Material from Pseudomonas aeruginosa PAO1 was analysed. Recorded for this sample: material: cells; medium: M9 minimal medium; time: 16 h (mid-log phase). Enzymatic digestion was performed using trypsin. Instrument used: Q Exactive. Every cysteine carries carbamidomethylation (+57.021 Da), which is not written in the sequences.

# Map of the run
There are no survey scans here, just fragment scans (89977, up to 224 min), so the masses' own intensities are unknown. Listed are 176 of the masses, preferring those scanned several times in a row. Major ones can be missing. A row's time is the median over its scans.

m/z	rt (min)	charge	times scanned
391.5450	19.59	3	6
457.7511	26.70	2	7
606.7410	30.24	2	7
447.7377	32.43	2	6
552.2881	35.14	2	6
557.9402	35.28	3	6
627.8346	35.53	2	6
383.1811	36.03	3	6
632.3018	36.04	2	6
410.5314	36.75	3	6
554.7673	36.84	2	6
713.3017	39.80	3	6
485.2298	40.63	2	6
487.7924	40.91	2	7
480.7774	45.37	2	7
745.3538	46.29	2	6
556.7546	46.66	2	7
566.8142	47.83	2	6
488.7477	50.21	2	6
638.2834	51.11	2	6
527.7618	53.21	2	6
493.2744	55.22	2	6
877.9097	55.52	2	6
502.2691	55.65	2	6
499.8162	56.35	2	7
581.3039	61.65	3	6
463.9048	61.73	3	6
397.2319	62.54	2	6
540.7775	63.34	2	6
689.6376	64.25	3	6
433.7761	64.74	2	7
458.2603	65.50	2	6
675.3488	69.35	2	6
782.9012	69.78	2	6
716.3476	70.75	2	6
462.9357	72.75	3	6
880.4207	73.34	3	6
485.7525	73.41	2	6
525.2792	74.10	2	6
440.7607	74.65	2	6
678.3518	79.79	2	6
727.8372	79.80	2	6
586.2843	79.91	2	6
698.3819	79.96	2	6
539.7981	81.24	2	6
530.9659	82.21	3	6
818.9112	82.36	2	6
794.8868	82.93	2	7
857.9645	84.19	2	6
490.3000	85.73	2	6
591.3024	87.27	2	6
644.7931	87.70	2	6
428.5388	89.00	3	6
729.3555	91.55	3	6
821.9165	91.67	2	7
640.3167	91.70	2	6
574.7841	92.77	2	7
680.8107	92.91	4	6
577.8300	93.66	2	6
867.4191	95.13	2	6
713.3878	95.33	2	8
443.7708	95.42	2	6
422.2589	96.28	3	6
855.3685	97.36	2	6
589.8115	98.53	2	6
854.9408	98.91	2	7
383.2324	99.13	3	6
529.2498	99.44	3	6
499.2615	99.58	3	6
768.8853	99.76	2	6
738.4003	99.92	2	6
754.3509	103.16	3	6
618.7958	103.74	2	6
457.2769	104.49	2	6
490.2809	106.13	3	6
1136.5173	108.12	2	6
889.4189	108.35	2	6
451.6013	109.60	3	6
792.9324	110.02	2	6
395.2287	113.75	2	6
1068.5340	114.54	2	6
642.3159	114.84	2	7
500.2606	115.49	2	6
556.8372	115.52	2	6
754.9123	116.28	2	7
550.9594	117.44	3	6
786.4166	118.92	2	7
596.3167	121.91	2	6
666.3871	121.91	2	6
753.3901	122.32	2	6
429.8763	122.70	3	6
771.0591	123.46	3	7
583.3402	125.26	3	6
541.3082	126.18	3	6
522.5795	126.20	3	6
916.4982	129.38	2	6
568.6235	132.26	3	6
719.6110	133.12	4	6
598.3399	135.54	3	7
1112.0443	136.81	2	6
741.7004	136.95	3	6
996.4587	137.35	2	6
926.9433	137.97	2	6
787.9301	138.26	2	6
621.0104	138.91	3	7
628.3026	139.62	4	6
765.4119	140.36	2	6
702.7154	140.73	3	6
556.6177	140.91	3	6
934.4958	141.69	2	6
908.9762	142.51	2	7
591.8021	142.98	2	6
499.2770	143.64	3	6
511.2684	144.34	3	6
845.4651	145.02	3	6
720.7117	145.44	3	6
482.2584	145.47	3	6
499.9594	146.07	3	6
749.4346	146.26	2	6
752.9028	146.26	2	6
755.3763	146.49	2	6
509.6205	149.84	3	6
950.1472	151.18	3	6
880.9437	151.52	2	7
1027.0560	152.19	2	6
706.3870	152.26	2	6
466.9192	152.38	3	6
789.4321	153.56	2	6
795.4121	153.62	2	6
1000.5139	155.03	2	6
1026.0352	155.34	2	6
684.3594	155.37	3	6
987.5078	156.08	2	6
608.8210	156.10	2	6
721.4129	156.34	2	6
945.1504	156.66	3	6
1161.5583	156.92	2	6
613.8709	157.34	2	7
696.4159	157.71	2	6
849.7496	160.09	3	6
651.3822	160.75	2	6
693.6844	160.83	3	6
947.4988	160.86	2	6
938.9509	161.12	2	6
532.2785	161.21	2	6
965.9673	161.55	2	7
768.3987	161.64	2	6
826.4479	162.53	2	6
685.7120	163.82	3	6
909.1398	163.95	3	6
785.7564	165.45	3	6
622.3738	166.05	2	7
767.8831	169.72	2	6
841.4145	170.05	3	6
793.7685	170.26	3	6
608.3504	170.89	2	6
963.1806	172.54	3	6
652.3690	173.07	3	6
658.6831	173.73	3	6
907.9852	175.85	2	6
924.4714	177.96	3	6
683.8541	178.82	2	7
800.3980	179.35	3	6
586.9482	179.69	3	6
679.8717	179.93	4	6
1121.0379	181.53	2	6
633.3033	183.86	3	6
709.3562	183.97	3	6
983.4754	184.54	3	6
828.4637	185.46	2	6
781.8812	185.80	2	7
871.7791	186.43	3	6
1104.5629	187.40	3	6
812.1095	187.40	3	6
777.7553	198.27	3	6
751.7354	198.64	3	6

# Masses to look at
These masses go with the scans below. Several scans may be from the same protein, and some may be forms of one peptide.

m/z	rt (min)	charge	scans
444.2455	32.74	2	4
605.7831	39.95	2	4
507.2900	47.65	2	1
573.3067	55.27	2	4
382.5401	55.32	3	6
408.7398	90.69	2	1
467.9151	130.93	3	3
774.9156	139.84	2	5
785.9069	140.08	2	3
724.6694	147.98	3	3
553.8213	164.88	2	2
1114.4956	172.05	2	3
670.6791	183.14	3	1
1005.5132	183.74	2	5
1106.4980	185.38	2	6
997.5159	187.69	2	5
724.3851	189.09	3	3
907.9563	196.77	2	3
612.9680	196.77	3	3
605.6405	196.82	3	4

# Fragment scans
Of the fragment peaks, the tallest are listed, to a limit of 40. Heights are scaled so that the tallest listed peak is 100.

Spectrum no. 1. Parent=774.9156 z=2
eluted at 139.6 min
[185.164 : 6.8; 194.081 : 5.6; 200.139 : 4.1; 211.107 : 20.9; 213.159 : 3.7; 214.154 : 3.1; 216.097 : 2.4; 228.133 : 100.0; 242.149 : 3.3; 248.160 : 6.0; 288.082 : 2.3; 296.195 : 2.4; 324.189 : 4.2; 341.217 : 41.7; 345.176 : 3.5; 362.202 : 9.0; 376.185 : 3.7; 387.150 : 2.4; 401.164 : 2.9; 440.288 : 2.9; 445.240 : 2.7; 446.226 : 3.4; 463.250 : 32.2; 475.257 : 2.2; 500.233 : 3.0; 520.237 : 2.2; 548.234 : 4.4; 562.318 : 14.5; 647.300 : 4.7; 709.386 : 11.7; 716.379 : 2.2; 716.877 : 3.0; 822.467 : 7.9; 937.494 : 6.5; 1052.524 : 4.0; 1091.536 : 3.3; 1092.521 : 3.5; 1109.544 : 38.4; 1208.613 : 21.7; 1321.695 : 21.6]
Top candidate: VQLVGDDLFVTNTK
Reliability: secure, 99%
Runners-up: n/a
Source protein: Enolase (eno, Q9HXZ5)
Peak annotations: 185.164 -> internal LV-CO, 200.139 -> a2, 211.107 -> b2-NH3, 213.159 -> internal LV, 214.154 -> internal QL-CO, 216.097 -> internal TN, 228.133 -> b2, 242.149 -> internal QL, 248.160 -> y2, 288.082 -> internal GDD, 324.189 -> b3-NH3, 341.217 -> b3, 345.176 -> y3-NH3, 362.202 -> y3, 376.185 -> internal DLF, 387.150 -> internal VGDD, 401.164 -> internal GDDL, 440.288 -> b4, 445.240 -> y4-H2O, 446.226 -> y4-NH3, 463.250 -> y4, 475.257 -> internal DLFV, 562.318 -> y5, 709.386 -> y6, 716.379 -> y13-H2O^2, 716.877 -> y13-H2O^2+i, 822.467 -> y7, 937.494 -> y8, 1052.524 -> y9, 1091.536 -> y10-H2O, 1092.521 -> y10-NH3, 1109.544 -> y10, 1208.613 -> y11, 1321.695 -> y12

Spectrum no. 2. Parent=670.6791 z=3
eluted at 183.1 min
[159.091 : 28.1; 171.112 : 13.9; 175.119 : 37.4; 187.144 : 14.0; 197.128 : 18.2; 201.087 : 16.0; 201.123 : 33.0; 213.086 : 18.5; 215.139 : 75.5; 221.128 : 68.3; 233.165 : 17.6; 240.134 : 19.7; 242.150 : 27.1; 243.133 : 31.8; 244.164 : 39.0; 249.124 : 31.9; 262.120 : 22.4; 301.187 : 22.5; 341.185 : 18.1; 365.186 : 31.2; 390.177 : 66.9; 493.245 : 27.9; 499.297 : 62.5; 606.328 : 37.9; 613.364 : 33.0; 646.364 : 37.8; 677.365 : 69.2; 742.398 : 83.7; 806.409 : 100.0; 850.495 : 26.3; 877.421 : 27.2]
Top candidate: FNQIGSLTETLEAIQM[+15.9949]AK
Reliability: probable, 90%
Runners-up: n/a
Source protein: Enolase (eno, Q9HXZ5)
Peak annotations: 171.112 -> internal IG, 187.144 -> internal LT-CO, 197.128 -> internal LT-H2O, 201.087 -> internal EA, 201.123 -> y2-NH3, 215.139 -> internal LT, 242.150 -> internal QI, 243.133 -> internal LE, 262.120 -> b2, 301.187 -> y3-CH4SO, 365.186 -> y3, 390.177 -> b3, 493.245 -> y4, 606.328 -> y5, 613.364 -> y6-CH4SO, 677.365 -> y6, 806.409 -> y7

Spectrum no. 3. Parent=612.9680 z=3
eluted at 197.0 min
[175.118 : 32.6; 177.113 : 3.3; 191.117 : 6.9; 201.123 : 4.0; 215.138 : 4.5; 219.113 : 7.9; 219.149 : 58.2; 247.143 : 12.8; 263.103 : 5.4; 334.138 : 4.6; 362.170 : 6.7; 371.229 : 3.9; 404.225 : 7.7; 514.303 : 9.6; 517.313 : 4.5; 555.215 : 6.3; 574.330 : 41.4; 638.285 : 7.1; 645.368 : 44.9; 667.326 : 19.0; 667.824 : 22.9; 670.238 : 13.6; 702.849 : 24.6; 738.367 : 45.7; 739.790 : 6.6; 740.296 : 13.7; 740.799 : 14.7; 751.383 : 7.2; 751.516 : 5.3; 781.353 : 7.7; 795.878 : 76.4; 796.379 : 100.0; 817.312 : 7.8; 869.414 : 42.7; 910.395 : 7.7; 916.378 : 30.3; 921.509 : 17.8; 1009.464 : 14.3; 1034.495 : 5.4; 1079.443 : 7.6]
Top candidate: VFDAAGFADYLAGLTQR and a sodium ion in place of a proton (+21.982 Da), position not fixed by the fragments
Reliability: probable, 90%
Runners-up: n/a
Source protein: Enolase (eno, Q9HXZ5)
Peak annotations: 175.118 -> y1, 191.117 -> internal FA-CO, 215.138 -> internal LT, 219.113 -> internal FA, 219.149 -> a2, 247.143 -> b2, 263.103 -> internal FD, 334.138 -> internal FDA, 362.170 -> b3, 404.225 -> y3, 517.313 -> y4, 574.330 -> y5, 645.368 -> y6, 667.326 -> y12^2, 667.824 -> y12^2+i, 702.849 -> y13^2, 738.367 -> y14^2, 795.878 -> y15^2, 796.379 -> y15^2+i, 869.414 -> y16^2, 916.378 -> b9, 921.509 -> y8, 1079.443 -> b10

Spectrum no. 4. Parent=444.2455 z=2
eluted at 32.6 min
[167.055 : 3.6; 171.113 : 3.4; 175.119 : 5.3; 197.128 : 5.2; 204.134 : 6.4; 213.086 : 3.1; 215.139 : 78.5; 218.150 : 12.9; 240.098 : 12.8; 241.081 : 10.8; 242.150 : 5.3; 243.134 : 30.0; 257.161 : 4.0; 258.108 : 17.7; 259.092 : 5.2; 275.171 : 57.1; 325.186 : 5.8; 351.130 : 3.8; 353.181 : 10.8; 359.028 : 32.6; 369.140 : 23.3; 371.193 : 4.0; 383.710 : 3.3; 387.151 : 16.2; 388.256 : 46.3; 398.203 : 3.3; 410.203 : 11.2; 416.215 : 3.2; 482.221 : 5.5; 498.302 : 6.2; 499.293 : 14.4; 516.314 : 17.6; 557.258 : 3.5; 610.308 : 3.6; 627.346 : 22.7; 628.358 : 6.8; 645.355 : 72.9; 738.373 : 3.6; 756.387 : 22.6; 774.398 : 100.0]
Top candidate: IEEQLGAK
Reliability: secure, 99%
Runners-up: n/a
Source protein: Enolase (eno, Q9HXZ5) (or a close relative)
Peak annotations: 171.113 -> internal LG, 215.139 -> a2, 218.150 -> y2, 240.098 -> internal EQ-H2O, 241.081 -> internal EE-H2O, 242.150 -> internal QL, 243.134 -> b2, 257.161 -> y3-H2O, 258.108 -> internal EQ, 259.092 -> internal EE, 275.171 -> y3, 353.181 -> internal EQL-H2O, 369.140 -> internal EEQ-H2O, 371.193 -> internal EQL, 387.151 -> internal EEQ, 388.256 -> y4, 482.221 -> b4-H2O, 516.314 -> y5, 627.346 -> y6-H2O, 645.355 -> y6, 756.387 -> y7-H2O, 774.398 -> y7

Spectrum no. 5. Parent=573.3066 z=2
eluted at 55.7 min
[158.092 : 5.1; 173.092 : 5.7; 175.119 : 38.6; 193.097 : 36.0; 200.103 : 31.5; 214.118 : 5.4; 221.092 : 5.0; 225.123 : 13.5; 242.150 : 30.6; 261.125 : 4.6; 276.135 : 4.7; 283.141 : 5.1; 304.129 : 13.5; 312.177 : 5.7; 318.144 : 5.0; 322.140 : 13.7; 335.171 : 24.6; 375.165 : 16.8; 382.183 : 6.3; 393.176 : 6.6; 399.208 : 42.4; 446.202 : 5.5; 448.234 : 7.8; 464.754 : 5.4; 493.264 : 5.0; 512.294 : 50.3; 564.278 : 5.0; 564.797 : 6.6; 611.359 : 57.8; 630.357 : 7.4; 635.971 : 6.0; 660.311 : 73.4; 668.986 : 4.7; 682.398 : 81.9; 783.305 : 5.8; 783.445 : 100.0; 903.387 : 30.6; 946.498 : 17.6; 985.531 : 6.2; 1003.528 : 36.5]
Top candidate: AAGYTAVISHR
Reliability: secure, 99%
Runners-up: n/a
Source protein: Enolase (eno, Q9HXZ5)
Peak annotations: 158.092 -> y1-NH3, 173.092 -> internal TA, 175.119 -> y1, 193.097 -> internal GY-CO, 200.103 -> b3, 221.092 -> internal GY, 304.129 -> internal GYT-H2O, 312.177 -> y2, 322.140 -> internal GYT, 382.183 -> y3-NH3, 393.176 -> internal AGYT, 399.208 -> y3, 446.202 -> b5-H2O, 464.754 -> y8-H2O^2, 493.264 -> y9-H2O^2, 512.294 -> y4, 564.797 -> precursor-NH3^2, 611.359 -> y5, 682.398 -> y6, 783.445 -> y7, 1003.528 -> y9

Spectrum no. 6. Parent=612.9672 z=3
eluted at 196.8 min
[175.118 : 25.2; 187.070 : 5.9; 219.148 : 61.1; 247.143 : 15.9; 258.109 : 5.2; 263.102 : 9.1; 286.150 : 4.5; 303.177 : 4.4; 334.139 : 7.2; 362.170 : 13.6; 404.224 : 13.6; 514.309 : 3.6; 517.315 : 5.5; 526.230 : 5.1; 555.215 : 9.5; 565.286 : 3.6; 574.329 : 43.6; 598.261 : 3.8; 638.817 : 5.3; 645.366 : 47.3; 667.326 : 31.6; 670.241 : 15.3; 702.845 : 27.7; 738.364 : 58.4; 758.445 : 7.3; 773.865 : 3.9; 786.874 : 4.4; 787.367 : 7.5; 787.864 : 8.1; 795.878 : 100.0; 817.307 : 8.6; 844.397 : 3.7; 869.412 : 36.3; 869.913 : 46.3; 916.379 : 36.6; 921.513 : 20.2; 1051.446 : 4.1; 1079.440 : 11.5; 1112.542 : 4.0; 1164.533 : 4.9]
The same precursor as scan 3 and at about the same time. The peaks in common include scan 3's y5, y6, y8, y12^2, y13^2, y14^2, y15^2 and y16^2.
Top candidate: VFDAAGFADYLAGLTQR with a sodium ion in place of a proton (+21.982 Da) (unlocalised)
Reliability: probable, 90%
Runners-up: n/a
Source protein: Enolase (eno, Q9HXZ5)
Peak annotations: 175.118 -> y1, 187.070 -> internal DA, 219.148 -> a2, 247.143 -> b2, 258.109 -> internal DAA, 263.102 -> internal FD, 286.150 -> y2-NH3, 303.177 -> y2, 334.139 -> internal FDA, 362.170 -> b3, 404.224 -> y3, 565.286 -> y10^2, 574.329 -> y5, 638.817 -> y11^2, 645.366 -> y6, 667.326 -> y12^2, 702.845 -> y13^2, 738.364 -> y14^2, 758.445 -> y7, 786.874 -> y15-H2O^2, 787.367 -> y15-NH3^2, 787.864 -> y15-NH3^2+i, 795.878 -> y15^2, 869.412 -> y16^2, 869.913 -> y16^2+i, 916.379 -> b9, 921.513 -> y8, 1051.446 -> a10, 1079.440 -> b10, 1112.542 -> y10-NH3

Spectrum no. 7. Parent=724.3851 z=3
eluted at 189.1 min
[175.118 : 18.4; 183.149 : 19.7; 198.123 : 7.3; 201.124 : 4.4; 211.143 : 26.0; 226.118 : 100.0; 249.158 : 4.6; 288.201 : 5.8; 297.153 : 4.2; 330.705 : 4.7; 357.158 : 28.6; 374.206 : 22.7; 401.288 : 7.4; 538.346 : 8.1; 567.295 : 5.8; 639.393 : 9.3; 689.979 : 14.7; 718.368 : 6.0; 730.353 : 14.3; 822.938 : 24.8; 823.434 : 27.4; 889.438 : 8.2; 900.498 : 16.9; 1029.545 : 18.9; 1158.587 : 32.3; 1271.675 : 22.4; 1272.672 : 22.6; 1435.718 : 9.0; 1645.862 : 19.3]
Top candidate: VAPQMPLYIEENFTHILR
Reliability: secure, 99%
Runners-up: n/a
Source protein: OxyR (oxyR, Q9HTL4)
Peak annotations: 175.118 -> y1, 288.201 -> y2, 297.153 -> internal APQ, 357.158 -> internal PQM, 374.206 -> internal PLY, 401.288 -> y3, 538.346 -> y4, 567.295 -> internal PQMPL, 639.393 -> y5, 718.368 -> precursor-H2O^3, 730.353 -> internal PQMPLY, 822.938 -> y13^2, 823.434 -> y13^2+i, 900.498 -> y7, 1029.545 -> y8, 1158.587 -> y9, 1271.675 -> y10, 1272.672 -> y10+i

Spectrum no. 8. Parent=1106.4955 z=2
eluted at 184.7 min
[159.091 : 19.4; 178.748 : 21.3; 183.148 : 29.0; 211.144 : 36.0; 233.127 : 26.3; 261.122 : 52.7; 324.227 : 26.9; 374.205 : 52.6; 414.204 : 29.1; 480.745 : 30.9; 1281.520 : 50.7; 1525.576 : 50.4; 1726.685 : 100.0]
Top candidate: YPIISIEDGMDESDWAGWK
Reliability: uncertain, 60%
Runners-up: n/a
Source protein: Enolase (eno, Q9HXZ5), if the peptide is right
Peak annotations: 159.091 -> imm(W), 183.148 -> internal PI-CO, 211.144 -> internal PI, 233.127 -> a2, 261.122 -> b2, 324.227 -> internal PII, 374.205 -> b3, 1281.520 -> y11, 1525.576 -> y13

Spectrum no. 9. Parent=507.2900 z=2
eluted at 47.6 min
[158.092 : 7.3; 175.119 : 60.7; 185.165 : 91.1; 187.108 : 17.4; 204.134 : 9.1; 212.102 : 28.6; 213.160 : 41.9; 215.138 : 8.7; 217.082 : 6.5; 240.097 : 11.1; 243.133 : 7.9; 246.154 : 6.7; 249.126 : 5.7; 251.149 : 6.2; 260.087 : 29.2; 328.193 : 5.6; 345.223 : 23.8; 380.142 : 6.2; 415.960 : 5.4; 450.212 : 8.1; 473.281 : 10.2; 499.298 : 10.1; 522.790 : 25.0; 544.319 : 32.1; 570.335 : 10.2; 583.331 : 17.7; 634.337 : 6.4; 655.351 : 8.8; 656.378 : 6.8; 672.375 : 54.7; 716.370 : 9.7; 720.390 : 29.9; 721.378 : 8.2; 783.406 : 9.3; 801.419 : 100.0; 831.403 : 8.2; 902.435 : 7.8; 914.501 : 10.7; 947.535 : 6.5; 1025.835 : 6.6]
Top candidate: VLEQAQGIR
Reliability: secure, 99%
Runners-up: n/a
Source protein: OxyR (oxyR, Q9HTL4)
Peak annotations: 158.092 -> y1-NH3, 175.119 -> y1, 185.165 -> a2, 213.160 -> b2, 215.138 -> internal LE-CO, 243.133 -> internal LE, 328.193 -> y3-NH3, 345.223 -> y3, 473.281 -> y4, 544.319 -> y5, 655.351 -> y6-NH3, 672.375 -> y6, 783.406 -> y7-H2O, 801.419 -> y7, 914.501 -> y8

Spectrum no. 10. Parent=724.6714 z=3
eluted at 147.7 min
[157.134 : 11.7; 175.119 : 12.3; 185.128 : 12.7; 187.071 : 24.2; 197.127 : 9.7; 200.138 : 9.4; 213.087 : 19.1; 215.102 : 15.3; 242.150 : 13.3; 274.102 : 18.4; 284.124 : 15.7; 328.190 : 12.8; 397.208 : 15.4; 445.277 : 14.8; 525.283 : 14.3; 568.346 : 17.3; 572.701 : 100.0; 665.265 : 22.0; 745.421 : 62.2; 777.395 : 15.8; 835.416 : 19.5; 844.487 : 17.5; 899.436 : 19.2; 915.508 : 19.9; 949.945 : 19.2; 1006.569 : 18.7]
Top candidate: SGETEDSTIADLAVGTAAGQIK plus a calcium ion in place of two protons (+37.947 Da), site not determined
Reliability: uncertain, 40%
Runners-up: n/a
Source protein: Enolase (eno, Q9HXZ5), if the peptide is right
Peak annotations: 274.102 -> b3, 445.277 -> y4, 745.421 -> y8, 777.395 -> y16^2, 844.487 -> y9, 899.436 -> y18^2, 915.508 -> y10, 949.945 -> y19^2

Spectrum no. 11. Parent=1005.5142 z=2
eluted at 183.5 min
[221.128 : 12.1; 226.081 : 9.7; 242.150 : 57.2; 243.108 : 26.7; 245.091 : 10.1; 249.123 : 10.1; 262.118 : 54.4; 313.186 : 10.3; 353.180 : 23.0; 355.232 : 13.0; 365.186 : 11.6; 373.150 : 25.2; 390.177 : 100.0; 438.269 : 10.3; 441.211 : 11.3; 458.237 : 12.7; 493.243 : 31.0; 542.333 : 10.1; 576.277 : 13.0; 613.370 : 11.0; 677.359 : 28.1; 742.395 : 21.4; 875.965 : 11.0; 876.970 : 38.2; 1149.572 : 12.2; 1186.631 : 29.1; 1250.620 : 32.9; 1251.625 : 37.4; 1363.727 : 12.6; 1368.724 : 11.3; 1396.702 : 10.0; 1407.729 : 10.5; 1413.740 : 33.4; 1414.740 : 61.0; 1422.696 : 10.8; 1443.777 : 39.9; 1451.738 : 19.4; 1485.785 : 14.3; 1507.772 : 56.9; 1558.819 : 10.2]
Same neutral mass as scan 2, in a different charge state and at about the same time. Recurring here: scan 2's b2, b3, y3, y4 and y6.
Top candidate: FNQIGSLTETLEAIQM[+15.9949]AK
Reliability: secure, 99%
Runners-up: n/a
Source protein: Enolase (eno, Q9HXZ5)
Peak annotations: 242.150 -> internal QI, 243.108 -> internal NQ, 245.091 -> b2-NH3, 262.118 -> b2, 313.186 -> internal AIQ, 365.186 -> y3, 373.150 -> b3-NH3, 390.177 -> b3, 493.243 -> y4, 542.333 -> y5-CH4SO, 613.370 -> y6-CH4SO, 677.359 -> y6, 742.395 -> b7-H2O, 1149.572 -> y10, 1186.631 -> b11-H2O, 1250.620 -> y11, 1251.625 -> y11+i, 1363.727 -> y12, 1507.772 -> y14

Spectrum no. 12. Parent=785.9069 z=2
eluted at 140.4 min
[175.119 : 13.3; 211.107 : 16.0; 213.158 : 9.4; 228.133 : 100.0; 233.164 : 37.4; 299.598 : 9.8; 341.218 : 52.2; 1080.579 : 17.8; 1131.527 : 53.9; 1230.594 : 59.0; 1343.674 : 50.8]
Top candidate: VQLVGDDLFVTNTK, carrying a sodium ion in place of a proton (+21.982 Da) at an undetermined site
Reliability: uncertain, 40%
Runners-up: n/a
Source protein: Enolase (eno, Q9HXZ5), if the peptide is right
Peak annotations: 211.107 -> b2-NH3, 213.158 -> internal LV, 228.133 -> b2, 341.218 -> b3, 1131.527 -> y10, 1230.594 -> y11, 1343.674 -> y12

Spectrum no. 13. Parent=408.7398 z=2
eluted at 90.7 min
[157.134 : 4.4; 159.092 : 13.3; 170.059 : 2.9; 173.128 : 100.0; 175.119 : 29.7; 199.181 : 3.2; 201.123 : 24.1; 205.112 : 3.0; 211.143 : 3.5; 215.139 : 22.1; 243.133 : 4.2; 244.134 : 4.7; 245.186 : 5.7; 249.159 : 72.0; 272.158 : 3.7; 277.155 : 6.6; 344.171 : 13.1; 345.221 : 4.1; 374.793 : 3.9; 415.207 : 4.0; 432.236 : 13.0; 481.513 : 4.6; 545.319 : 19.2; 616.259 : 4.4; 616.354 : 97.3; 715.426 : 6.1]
Top candidate: TVAIAWR
Reliability: secure, 99%
Runners-up: n/a
Source protein: OxyR (oxyR, Q9HTL4)
Peak annotations: 159.092 -> imm(W), 173.128 -> a2, 175.119 -> y1, 201.123 -> b2, 272.158 -> b3, 344.171 -> y2-NH3, 415.207 -> y3-NH3, 432.236 -> y3, 545.319 -> y4, 616.354 -> y5, 715.426 -> y6

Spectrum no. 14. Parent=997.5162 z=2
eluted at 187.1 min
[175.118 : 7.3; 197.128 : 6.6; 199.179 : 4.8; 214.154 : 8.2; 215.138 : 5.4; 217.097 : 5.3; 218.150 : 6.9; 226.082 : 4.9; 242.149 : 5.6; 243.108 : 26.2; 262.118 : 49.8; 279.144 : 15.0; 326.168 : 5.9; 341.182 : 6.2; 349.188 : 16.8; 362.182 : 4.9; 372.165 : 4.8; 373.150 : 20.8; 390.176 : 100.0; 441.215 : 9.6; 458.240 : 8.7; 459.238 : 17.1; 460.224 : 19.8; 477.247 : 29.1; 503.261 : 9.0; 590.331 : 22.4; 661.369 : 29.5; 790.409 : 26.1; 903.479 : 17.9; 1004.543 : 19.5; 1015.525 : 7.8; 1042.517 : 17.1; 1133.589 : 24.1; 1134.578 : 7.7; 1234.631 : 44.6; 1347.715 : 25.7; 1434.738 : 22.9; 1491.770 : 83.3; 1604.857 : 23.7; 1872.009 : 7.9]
Relative to scan 11, the neutral mass is about 16.00 Da lighter. Shared peaks include that scan's b2 and b3. Moved by the same mass: that scan's y3 to 349.188, y4 to 477.247, y6 to 661.369, y10 to 1133.589, y11 to 1234.631.
Top candidate: FNQIGSLTETLEAIQMAK
Reliability: secure, 99%
Runners-up: n/a
Source protein: Enolase (eno, Q9HXZ5)
Peak annotations: 197.128 -> internal LT-H2O, 214.154 -> internal QI-CO, 215.138 -> internal LT, 218.150 -> y2, 242.149 -> internal QI, 243.108 -> internal NQ, 262.118 -> b2, 349.188 -> y3, 362.182 -> a3, 372.165 -> b3-H2O, 373.150 -> b3-NH3, 390.176 -> b3, 459.238 -> y4-H2O, 460.224 -> y4-NH3, 477.247 -> y4, 503.261 -> b4, 590.331 -> y5, 661.369 -> y6, 790.409 -> y7, 1004.543 -> y9, 1133.589 -> y10, 1234.631 -> y11, 1347.715 -> y12, 1434.738 -> y13, 1491.770 -> y14, 1604.857 -> y15

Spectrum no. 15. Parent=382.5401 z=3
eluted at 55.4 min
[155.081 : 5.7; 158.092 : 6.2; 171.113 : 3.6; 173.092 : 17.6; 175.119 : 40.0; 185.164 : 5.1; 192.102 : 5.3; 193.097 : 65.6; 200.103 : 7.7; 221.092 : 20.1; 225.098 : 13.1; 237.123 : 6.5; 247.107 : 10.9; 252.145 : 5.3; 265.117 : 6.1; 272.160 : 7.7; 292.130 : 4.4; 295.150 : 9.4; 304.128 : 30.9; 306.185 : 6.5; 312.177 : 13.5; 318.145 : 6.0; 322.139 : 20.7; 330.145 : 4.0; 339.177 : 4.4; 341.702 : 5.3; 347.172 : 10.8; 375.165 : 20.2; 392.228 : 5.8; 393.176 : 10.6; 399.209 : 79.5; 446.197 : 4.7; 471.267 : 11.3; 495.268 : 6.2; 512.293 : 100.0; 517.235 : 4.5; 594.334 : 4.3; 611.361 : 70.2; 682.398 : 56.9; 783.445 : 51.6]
The same neutral mass as scan 5, at another charge and at about the same time. Shared peaks include scan 5's b3, y1, y2, y3, y4, y5, y6 and y7.
Top candidate: AAGYTAVISHR
Reliability: secure, 99%
Runners-up: n/a
Source protein: Enolase (eno, Q9HXZ5)
Peak annotations: 155.081 -> internal TA-H2O, 158.092 -> y1-NH3, 171.113 -> internal AV, 173.092 -> internal TA, 175.119 -> y1, 193.097 -> internal GY-CO, 200.103 -> b3, 221.092 -> internal GY, 225.098 -> internal SH, 237.123 -> internal YT-CO, 247.107 -> internal YT-H2O, 265.117 -> internal YT, 272.160 -> internal TAV, 292.130 -> internal AGY, 295.150 -> y2-NH3, 304.128 -> internal GYT-H2O, 306.185 -> y5^2, 312.177 -> y2, 322.139 -> internal GYT, 341.702 -> y6^2, 392.228 -> y7^2, 393.176 -> internal AGYT, 399.209 -> y3, 495.268 -> y4-NH3, 512.293 -> y4, 517.235 -> b6-H2O, 594.334 -> y5-NH3, 611.361 -> y5, 682.398 -> y6, 783.445 -> y7

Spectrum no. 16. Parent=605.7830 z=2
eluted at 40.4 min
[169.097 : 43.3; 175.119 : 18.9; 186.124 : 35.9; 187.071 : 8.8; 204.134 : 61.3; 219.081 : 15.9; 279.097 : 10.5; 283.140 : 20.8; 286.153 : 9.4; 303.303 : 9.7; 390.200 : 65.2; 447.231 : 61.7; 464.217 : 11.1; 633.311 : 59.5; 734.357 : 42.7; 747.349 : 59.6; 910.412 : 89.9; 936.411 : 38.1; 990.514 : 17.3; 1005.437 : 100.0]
Top candidate: DGKYDLEGEGK
Reliability: probable, 90%
Runners-up: n/a
Source protein: Enolase (eno, Q9HXZ5)
Peak annotations: 186.124 -> y2-H2O, 204.134 -> y2, 283.140 -> b3-H2O, 390.200 -> y4, 464.217 -> b4, 747.349 -> y7, 910.412 -> y8

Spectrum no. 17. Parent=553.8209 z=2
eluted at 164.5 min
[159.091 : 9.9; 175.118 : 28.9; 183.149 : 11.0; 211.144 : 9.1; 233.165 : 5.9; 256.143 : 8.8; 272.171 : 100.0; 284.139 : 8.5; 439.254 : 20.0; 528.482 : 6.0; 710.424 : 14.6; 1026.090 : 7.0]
Top candidate: IPWPLLDPR
Reliability: secure, 99%
Runners-up: n/a
Source protein: tRNA (cytidine/uridine/adenosine-2'-O-)-methyltransferase TrmJ (trmJ, A0A0H2ZF87)
Peak annotations: 159.091 -> imm(W), 175.118 -> y1, 183.149 -> a2, 211.144 -> b2, 256.143 -> internal PW-CO, 272.171 -> y2, 284.139 -> internal PW, 439.254 -> internal PLLD, 710.424 -> y6

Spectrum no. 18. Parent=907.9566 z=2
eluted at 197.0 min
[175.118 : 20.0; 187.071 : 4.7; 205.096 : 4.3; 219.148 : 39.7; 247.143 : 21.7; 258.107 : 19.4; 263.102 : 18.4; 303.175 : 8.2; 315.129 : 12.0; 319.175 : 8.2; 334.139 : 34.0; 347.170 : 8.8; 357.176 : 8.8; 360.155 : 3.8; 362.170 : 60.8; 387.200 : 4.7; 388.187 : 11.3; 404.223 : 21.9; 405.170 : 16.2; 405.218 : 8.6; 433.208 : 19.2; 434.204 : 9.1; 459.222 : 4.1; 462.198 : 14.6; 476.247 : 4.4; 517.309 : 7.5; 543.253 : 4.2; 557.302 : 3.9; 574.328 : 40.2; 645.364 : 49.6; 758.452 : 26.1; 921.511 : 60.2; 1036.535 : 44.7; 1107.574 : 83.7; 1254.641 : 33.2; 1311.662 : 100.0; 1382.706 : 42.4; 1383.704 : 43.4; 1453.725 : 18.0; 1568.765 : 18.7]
Relative to scan 6, the neutral mass is about 21.98 Da lighter. Recurring here: that scan's b3, y1, y2, y3, y5, y6, y7 and y8.
Top candidate: VFDAAGFADYLAGLTQR
Reliability: secure, 99%
Runners-up: n/a
Source protein: Enolase (eno, Q9HXZ5)
Peak annotations: 175.118 -> y1, 187.071 -> internal DA, 205.096 -> internal GF, 219.148 -> a2, 247.143 -> b2, 258.107 -> internal DAA, 263.102 -> internal FD, 303.175 -> y2, 315.129 -> internal DAAG, 334.139 -> internal FDA, 347.170 -> internal AAGF, 362.170 -> b3, 387.200 -> y3-NH3, 404.223 -> y3, 433.208 -> b4, 517.309 -> y4, 543.253 -> b6-H2O, 557.302 -> y5-NH3, 574.328 -> y5, 645.364 -> y6, 758.452 -> y7, 921.511 -> y8, 1036.535 -> y9, 1107.574 -> y10, 1254.641 -> y11, 1311.662 -> y12, 1382.706 -> y13, 1383.704 -> y13+i, 1453.725 -> y14, 1568.765 -> y15

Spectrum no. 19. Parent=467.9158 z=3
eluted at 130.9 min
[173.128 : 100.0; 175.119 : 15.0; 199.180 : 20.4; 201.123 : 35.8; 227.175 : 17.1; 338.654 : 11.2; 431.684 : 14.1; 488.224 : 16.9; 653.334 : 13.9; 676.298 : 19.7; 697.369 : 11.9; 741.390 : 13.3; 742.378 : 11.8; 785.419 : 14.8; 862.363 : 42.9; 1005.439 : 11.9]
Top candidate: SLLLLGEGHCFR
Reliability: probable, 90%
Runners-up: n/a
Source protein: OxyR (oxyR, Q9HTL4)
Peak annotations: 173.128 -> a2, 175.119 -> y1, 199.180 -> internal LL-CO, 201.123 -> b2, 227.175 -> internal LL, 338.654 -> y5^2, 431.684 -> y7^2, 488.224 -> y8^2, 676.298 -> y5, 862.363 -> y7

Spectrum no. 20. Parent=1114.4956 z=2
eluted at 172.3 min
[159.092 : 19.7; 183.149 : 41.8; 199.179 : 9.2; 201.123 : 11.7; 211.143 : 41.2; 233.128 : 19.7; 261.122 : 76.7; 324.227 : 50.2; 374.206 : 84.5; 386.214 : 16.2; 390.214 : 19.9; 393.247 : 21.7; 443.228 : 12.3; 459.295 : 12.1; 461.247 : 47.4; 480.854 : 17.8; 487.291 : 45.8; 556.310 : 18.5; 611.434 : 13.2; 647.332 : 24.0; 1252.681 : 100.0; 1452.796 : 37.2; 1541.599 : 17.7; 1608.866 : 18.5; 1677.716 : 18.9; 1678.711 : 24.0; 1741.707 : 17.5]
Top candidate: YPIISIEDGM[+15.9949]DESDWAGWK
Reliability: probable, 90%
Runners-up: n/a
Source protein: Enolase (eno, Q9HXZ5)
Peak annotations: 159.092 -> imm(W), 183.149 -> internal PI-CO, 201.123 -> internal IS, 211.143 -> internal PI, 233.128 -> a2, 261.122 -> b2, 324.227 -> internal PII, 374.206 -> b3, 390.214 -> y3, 459.295 -> a4, 461.247 -> y4, 487.291 -> b4, 556.310 -> b5-H2O, 647.332 -> y5, 1541.599 -> y13, 1741.707 -> y15

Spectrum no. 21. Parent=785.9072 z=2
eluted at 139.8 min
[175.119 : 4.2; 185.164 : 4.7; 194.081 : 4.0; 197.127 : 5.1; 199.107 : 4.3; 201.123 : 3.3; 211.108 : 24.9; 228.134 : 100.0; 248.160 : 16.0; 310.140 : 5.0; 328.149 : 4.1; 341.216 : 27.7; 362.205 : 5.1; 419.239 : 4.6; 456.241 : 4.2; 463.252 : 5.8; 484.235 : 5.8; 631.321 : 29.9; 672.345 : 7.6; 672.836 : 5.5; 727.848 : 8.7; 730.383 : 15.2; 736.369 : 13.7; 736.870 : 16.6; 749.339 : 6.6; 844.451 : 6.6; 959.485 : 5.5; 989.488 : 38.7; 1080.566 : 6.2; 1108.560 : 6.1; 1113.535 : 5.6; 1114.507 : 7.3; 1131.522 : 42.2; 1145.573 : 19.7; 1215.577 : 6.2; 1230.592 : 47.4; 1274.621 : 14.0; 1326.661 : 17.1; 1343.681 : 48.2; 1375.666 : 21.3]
Relative to scan 1, this peptide measures about 21.98 Da heavier. Shared peaks include scan 1's b2, b3, y2, y3 and y4. Moved by the same mass: scan 1's y8 to 959.485, y10 to 1131.522, y11 to 1230.592, y12 to 1343.681.
Top candidate: VQLVGDDLFVTNTK, carrying a sodium ion in place of a proton (+21.982 Da) at an undetermined site
Reliability: probable, 90%
Runners-up: n/a
Source protein: Enolase (eno, Q9HXZ5)
Peak annotations: 201.123 -> internal VT, 211.108 -> b2-NH3, 228.134 -> b2, 248.160 -> y2, 341.216 -> b3, 362.205 -> y3, 463.252 -> y4, 672.345 -> y12^2, 727.848 -> y13-NH3^2, 736.369 -> y13^2, 736.870 -> y13^2+i, 749.339 -> b7, 959.485 -> y8, 1080.566 -> a10, 1108.560 -> b10, 1113.535 -> y10-H2O, 1114.507 -> y10-NH3, 1131.522 -> y10, 1230.592 -> y11, 1326.661 -> y12-NH3, 1343.681 -> y12

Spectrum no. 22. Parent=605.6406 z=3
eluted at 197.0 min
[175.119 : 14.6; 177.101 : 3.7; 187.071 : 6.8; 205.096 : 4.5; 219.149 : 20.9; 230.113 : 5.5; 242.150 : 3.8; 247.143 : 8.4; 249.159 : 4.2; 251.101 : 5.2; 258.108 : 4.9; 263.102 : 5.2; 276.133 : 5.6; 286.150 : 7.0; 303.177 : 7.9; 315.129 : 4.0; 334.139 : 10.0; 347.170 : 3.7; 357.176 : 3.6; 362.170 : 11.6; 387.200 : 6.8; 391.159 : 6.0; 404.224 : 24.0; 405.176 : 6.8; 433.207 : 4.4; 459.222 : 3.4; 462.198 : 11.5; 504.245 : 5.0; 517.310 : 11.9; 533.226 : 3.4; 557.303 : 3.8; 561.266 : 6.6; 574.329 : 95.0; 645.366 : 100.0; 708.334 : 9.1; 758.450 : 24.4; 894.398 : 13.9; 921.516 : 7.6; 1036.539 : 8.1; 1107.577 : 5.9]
Same neutral mass as scan 18, at another charge and at about the same time. Recurring here: scan 18's y3, y4, y5, y6, y7, y8, y9 and y10.
Top candidate: VFDAAGFADYLAGLTQR
Reliability: secure, 99%
Runners-up: n/a
Source protein: Enolase (eno, Q9HXZ5)
Peak annotations: 175.119 -> y1, 177.101 -> internal GF-CO, 187.071 -> internal DA, 205.096 -> internal GF, 219.149 -> a2, 230.113 -> internal TQ, 242.150 -> internal LAG, 247.143 -> b2, 258.108 -> internal DAA, 263.102 -> internal FD, 276.133 -> internal AGF, 286.150 -> y2-NH3, 303.177 -> y2, 315.129 -> internal DAAG, 334.139 -> internal FDA, 347.170 -> internal AAGF, 362.170 -> b3, 387.200 -> y3-NH3, 391.159 -> internal GFAD, 404.224 -> y3, 405.176 -> internal FDAA, 433.207 -> b4, 504.245 -> b5, 517.310 -> y4, 557.303 -> y5-NH3, 561.266 -> b6, 574.329 -> y5, 645.366 -> y6, 708.334 -> b7, 758.450 -> y7, 894.398 -> b9, 921.516 -> y8, 1036.539 -> y9, 1107.577 -> y10

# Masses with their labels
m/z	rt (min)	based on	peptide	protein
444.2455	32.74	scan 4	IEEQLGAK	eno (or a close relative)
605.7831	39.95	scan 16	DGKYDLEGEGK	eno
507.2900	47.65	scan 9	VLEQAQGIR	oxyR
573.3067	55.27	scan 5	AAGYTAVISHR	eno
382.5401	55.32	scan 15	AAGYTAVISHR	eno
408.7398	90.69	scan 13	TVAIAWR	oxyR
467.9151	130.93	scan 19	SLLLLGEGHCFR	oxyR
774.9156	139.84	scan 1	VQLVGDDLFVTNTK	eno
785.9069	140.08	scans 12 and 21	VQLVGDDLFVTNTK + a sodium ion in place of a proton (+21.982 Da) (site open)	eno
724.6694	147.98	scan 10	SGETEDSTIADLAVGTAAGQIK and a calcium ion in place of two protons (+37.947 Da), position not fixed by the fragments (only a guess)	eno, if the peptide is right
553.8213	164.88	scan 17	IPWPLLDPR	trmJ
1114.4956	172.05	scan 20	YPIISIEDGM[+15.9949]DESDWAGWK	eno
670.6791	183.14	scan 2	FNQIGSLTETLEAIQM[+15.9949]AK	eno
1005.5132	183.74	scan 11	FNQIGSLTETLEAIQM[+15.9949]AK	eno
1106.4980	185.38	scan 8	YPIISIEDGMDESDWAGWK (uncertain)	eno, if the peptide is right
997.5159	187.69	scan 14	FNQIGSLTETLEAIQMAK	eno
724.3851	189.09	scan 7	VAPQMPLYIEENFTHILR	oxyR
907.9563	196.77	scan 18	VFDAAGFADYLAGLTQR	eno
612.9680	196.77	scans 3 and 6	VFDAAGFADYLAGLTQR, carrying a sodium ion in place of a proton (+21.982 Da) at an undetermined site	eno
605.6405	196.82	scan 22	VFDAAGFADYLAGLTQR	eno

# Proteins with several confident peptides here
- Scans 1, 2, 3, 4, 5, 6, 11, 14, 15, 16, 18, 20, 21 and 22: 7 peptides of Enolase (eno, Q9HXZ5). These scans cover residues 255-301, 311-324, 342-370 and 411-418 of its 429 residues. 1 of the peptides could also come from a close relative. Scans 8, 10 and 12 may belong here too.
- Scans 7, 9, 13 and 19: 4 peptides of OxyR (oxyR, Q9HTL4). These scans cover residues 71-79, 116-133, 190-201 and 271-277 of its 310 residues.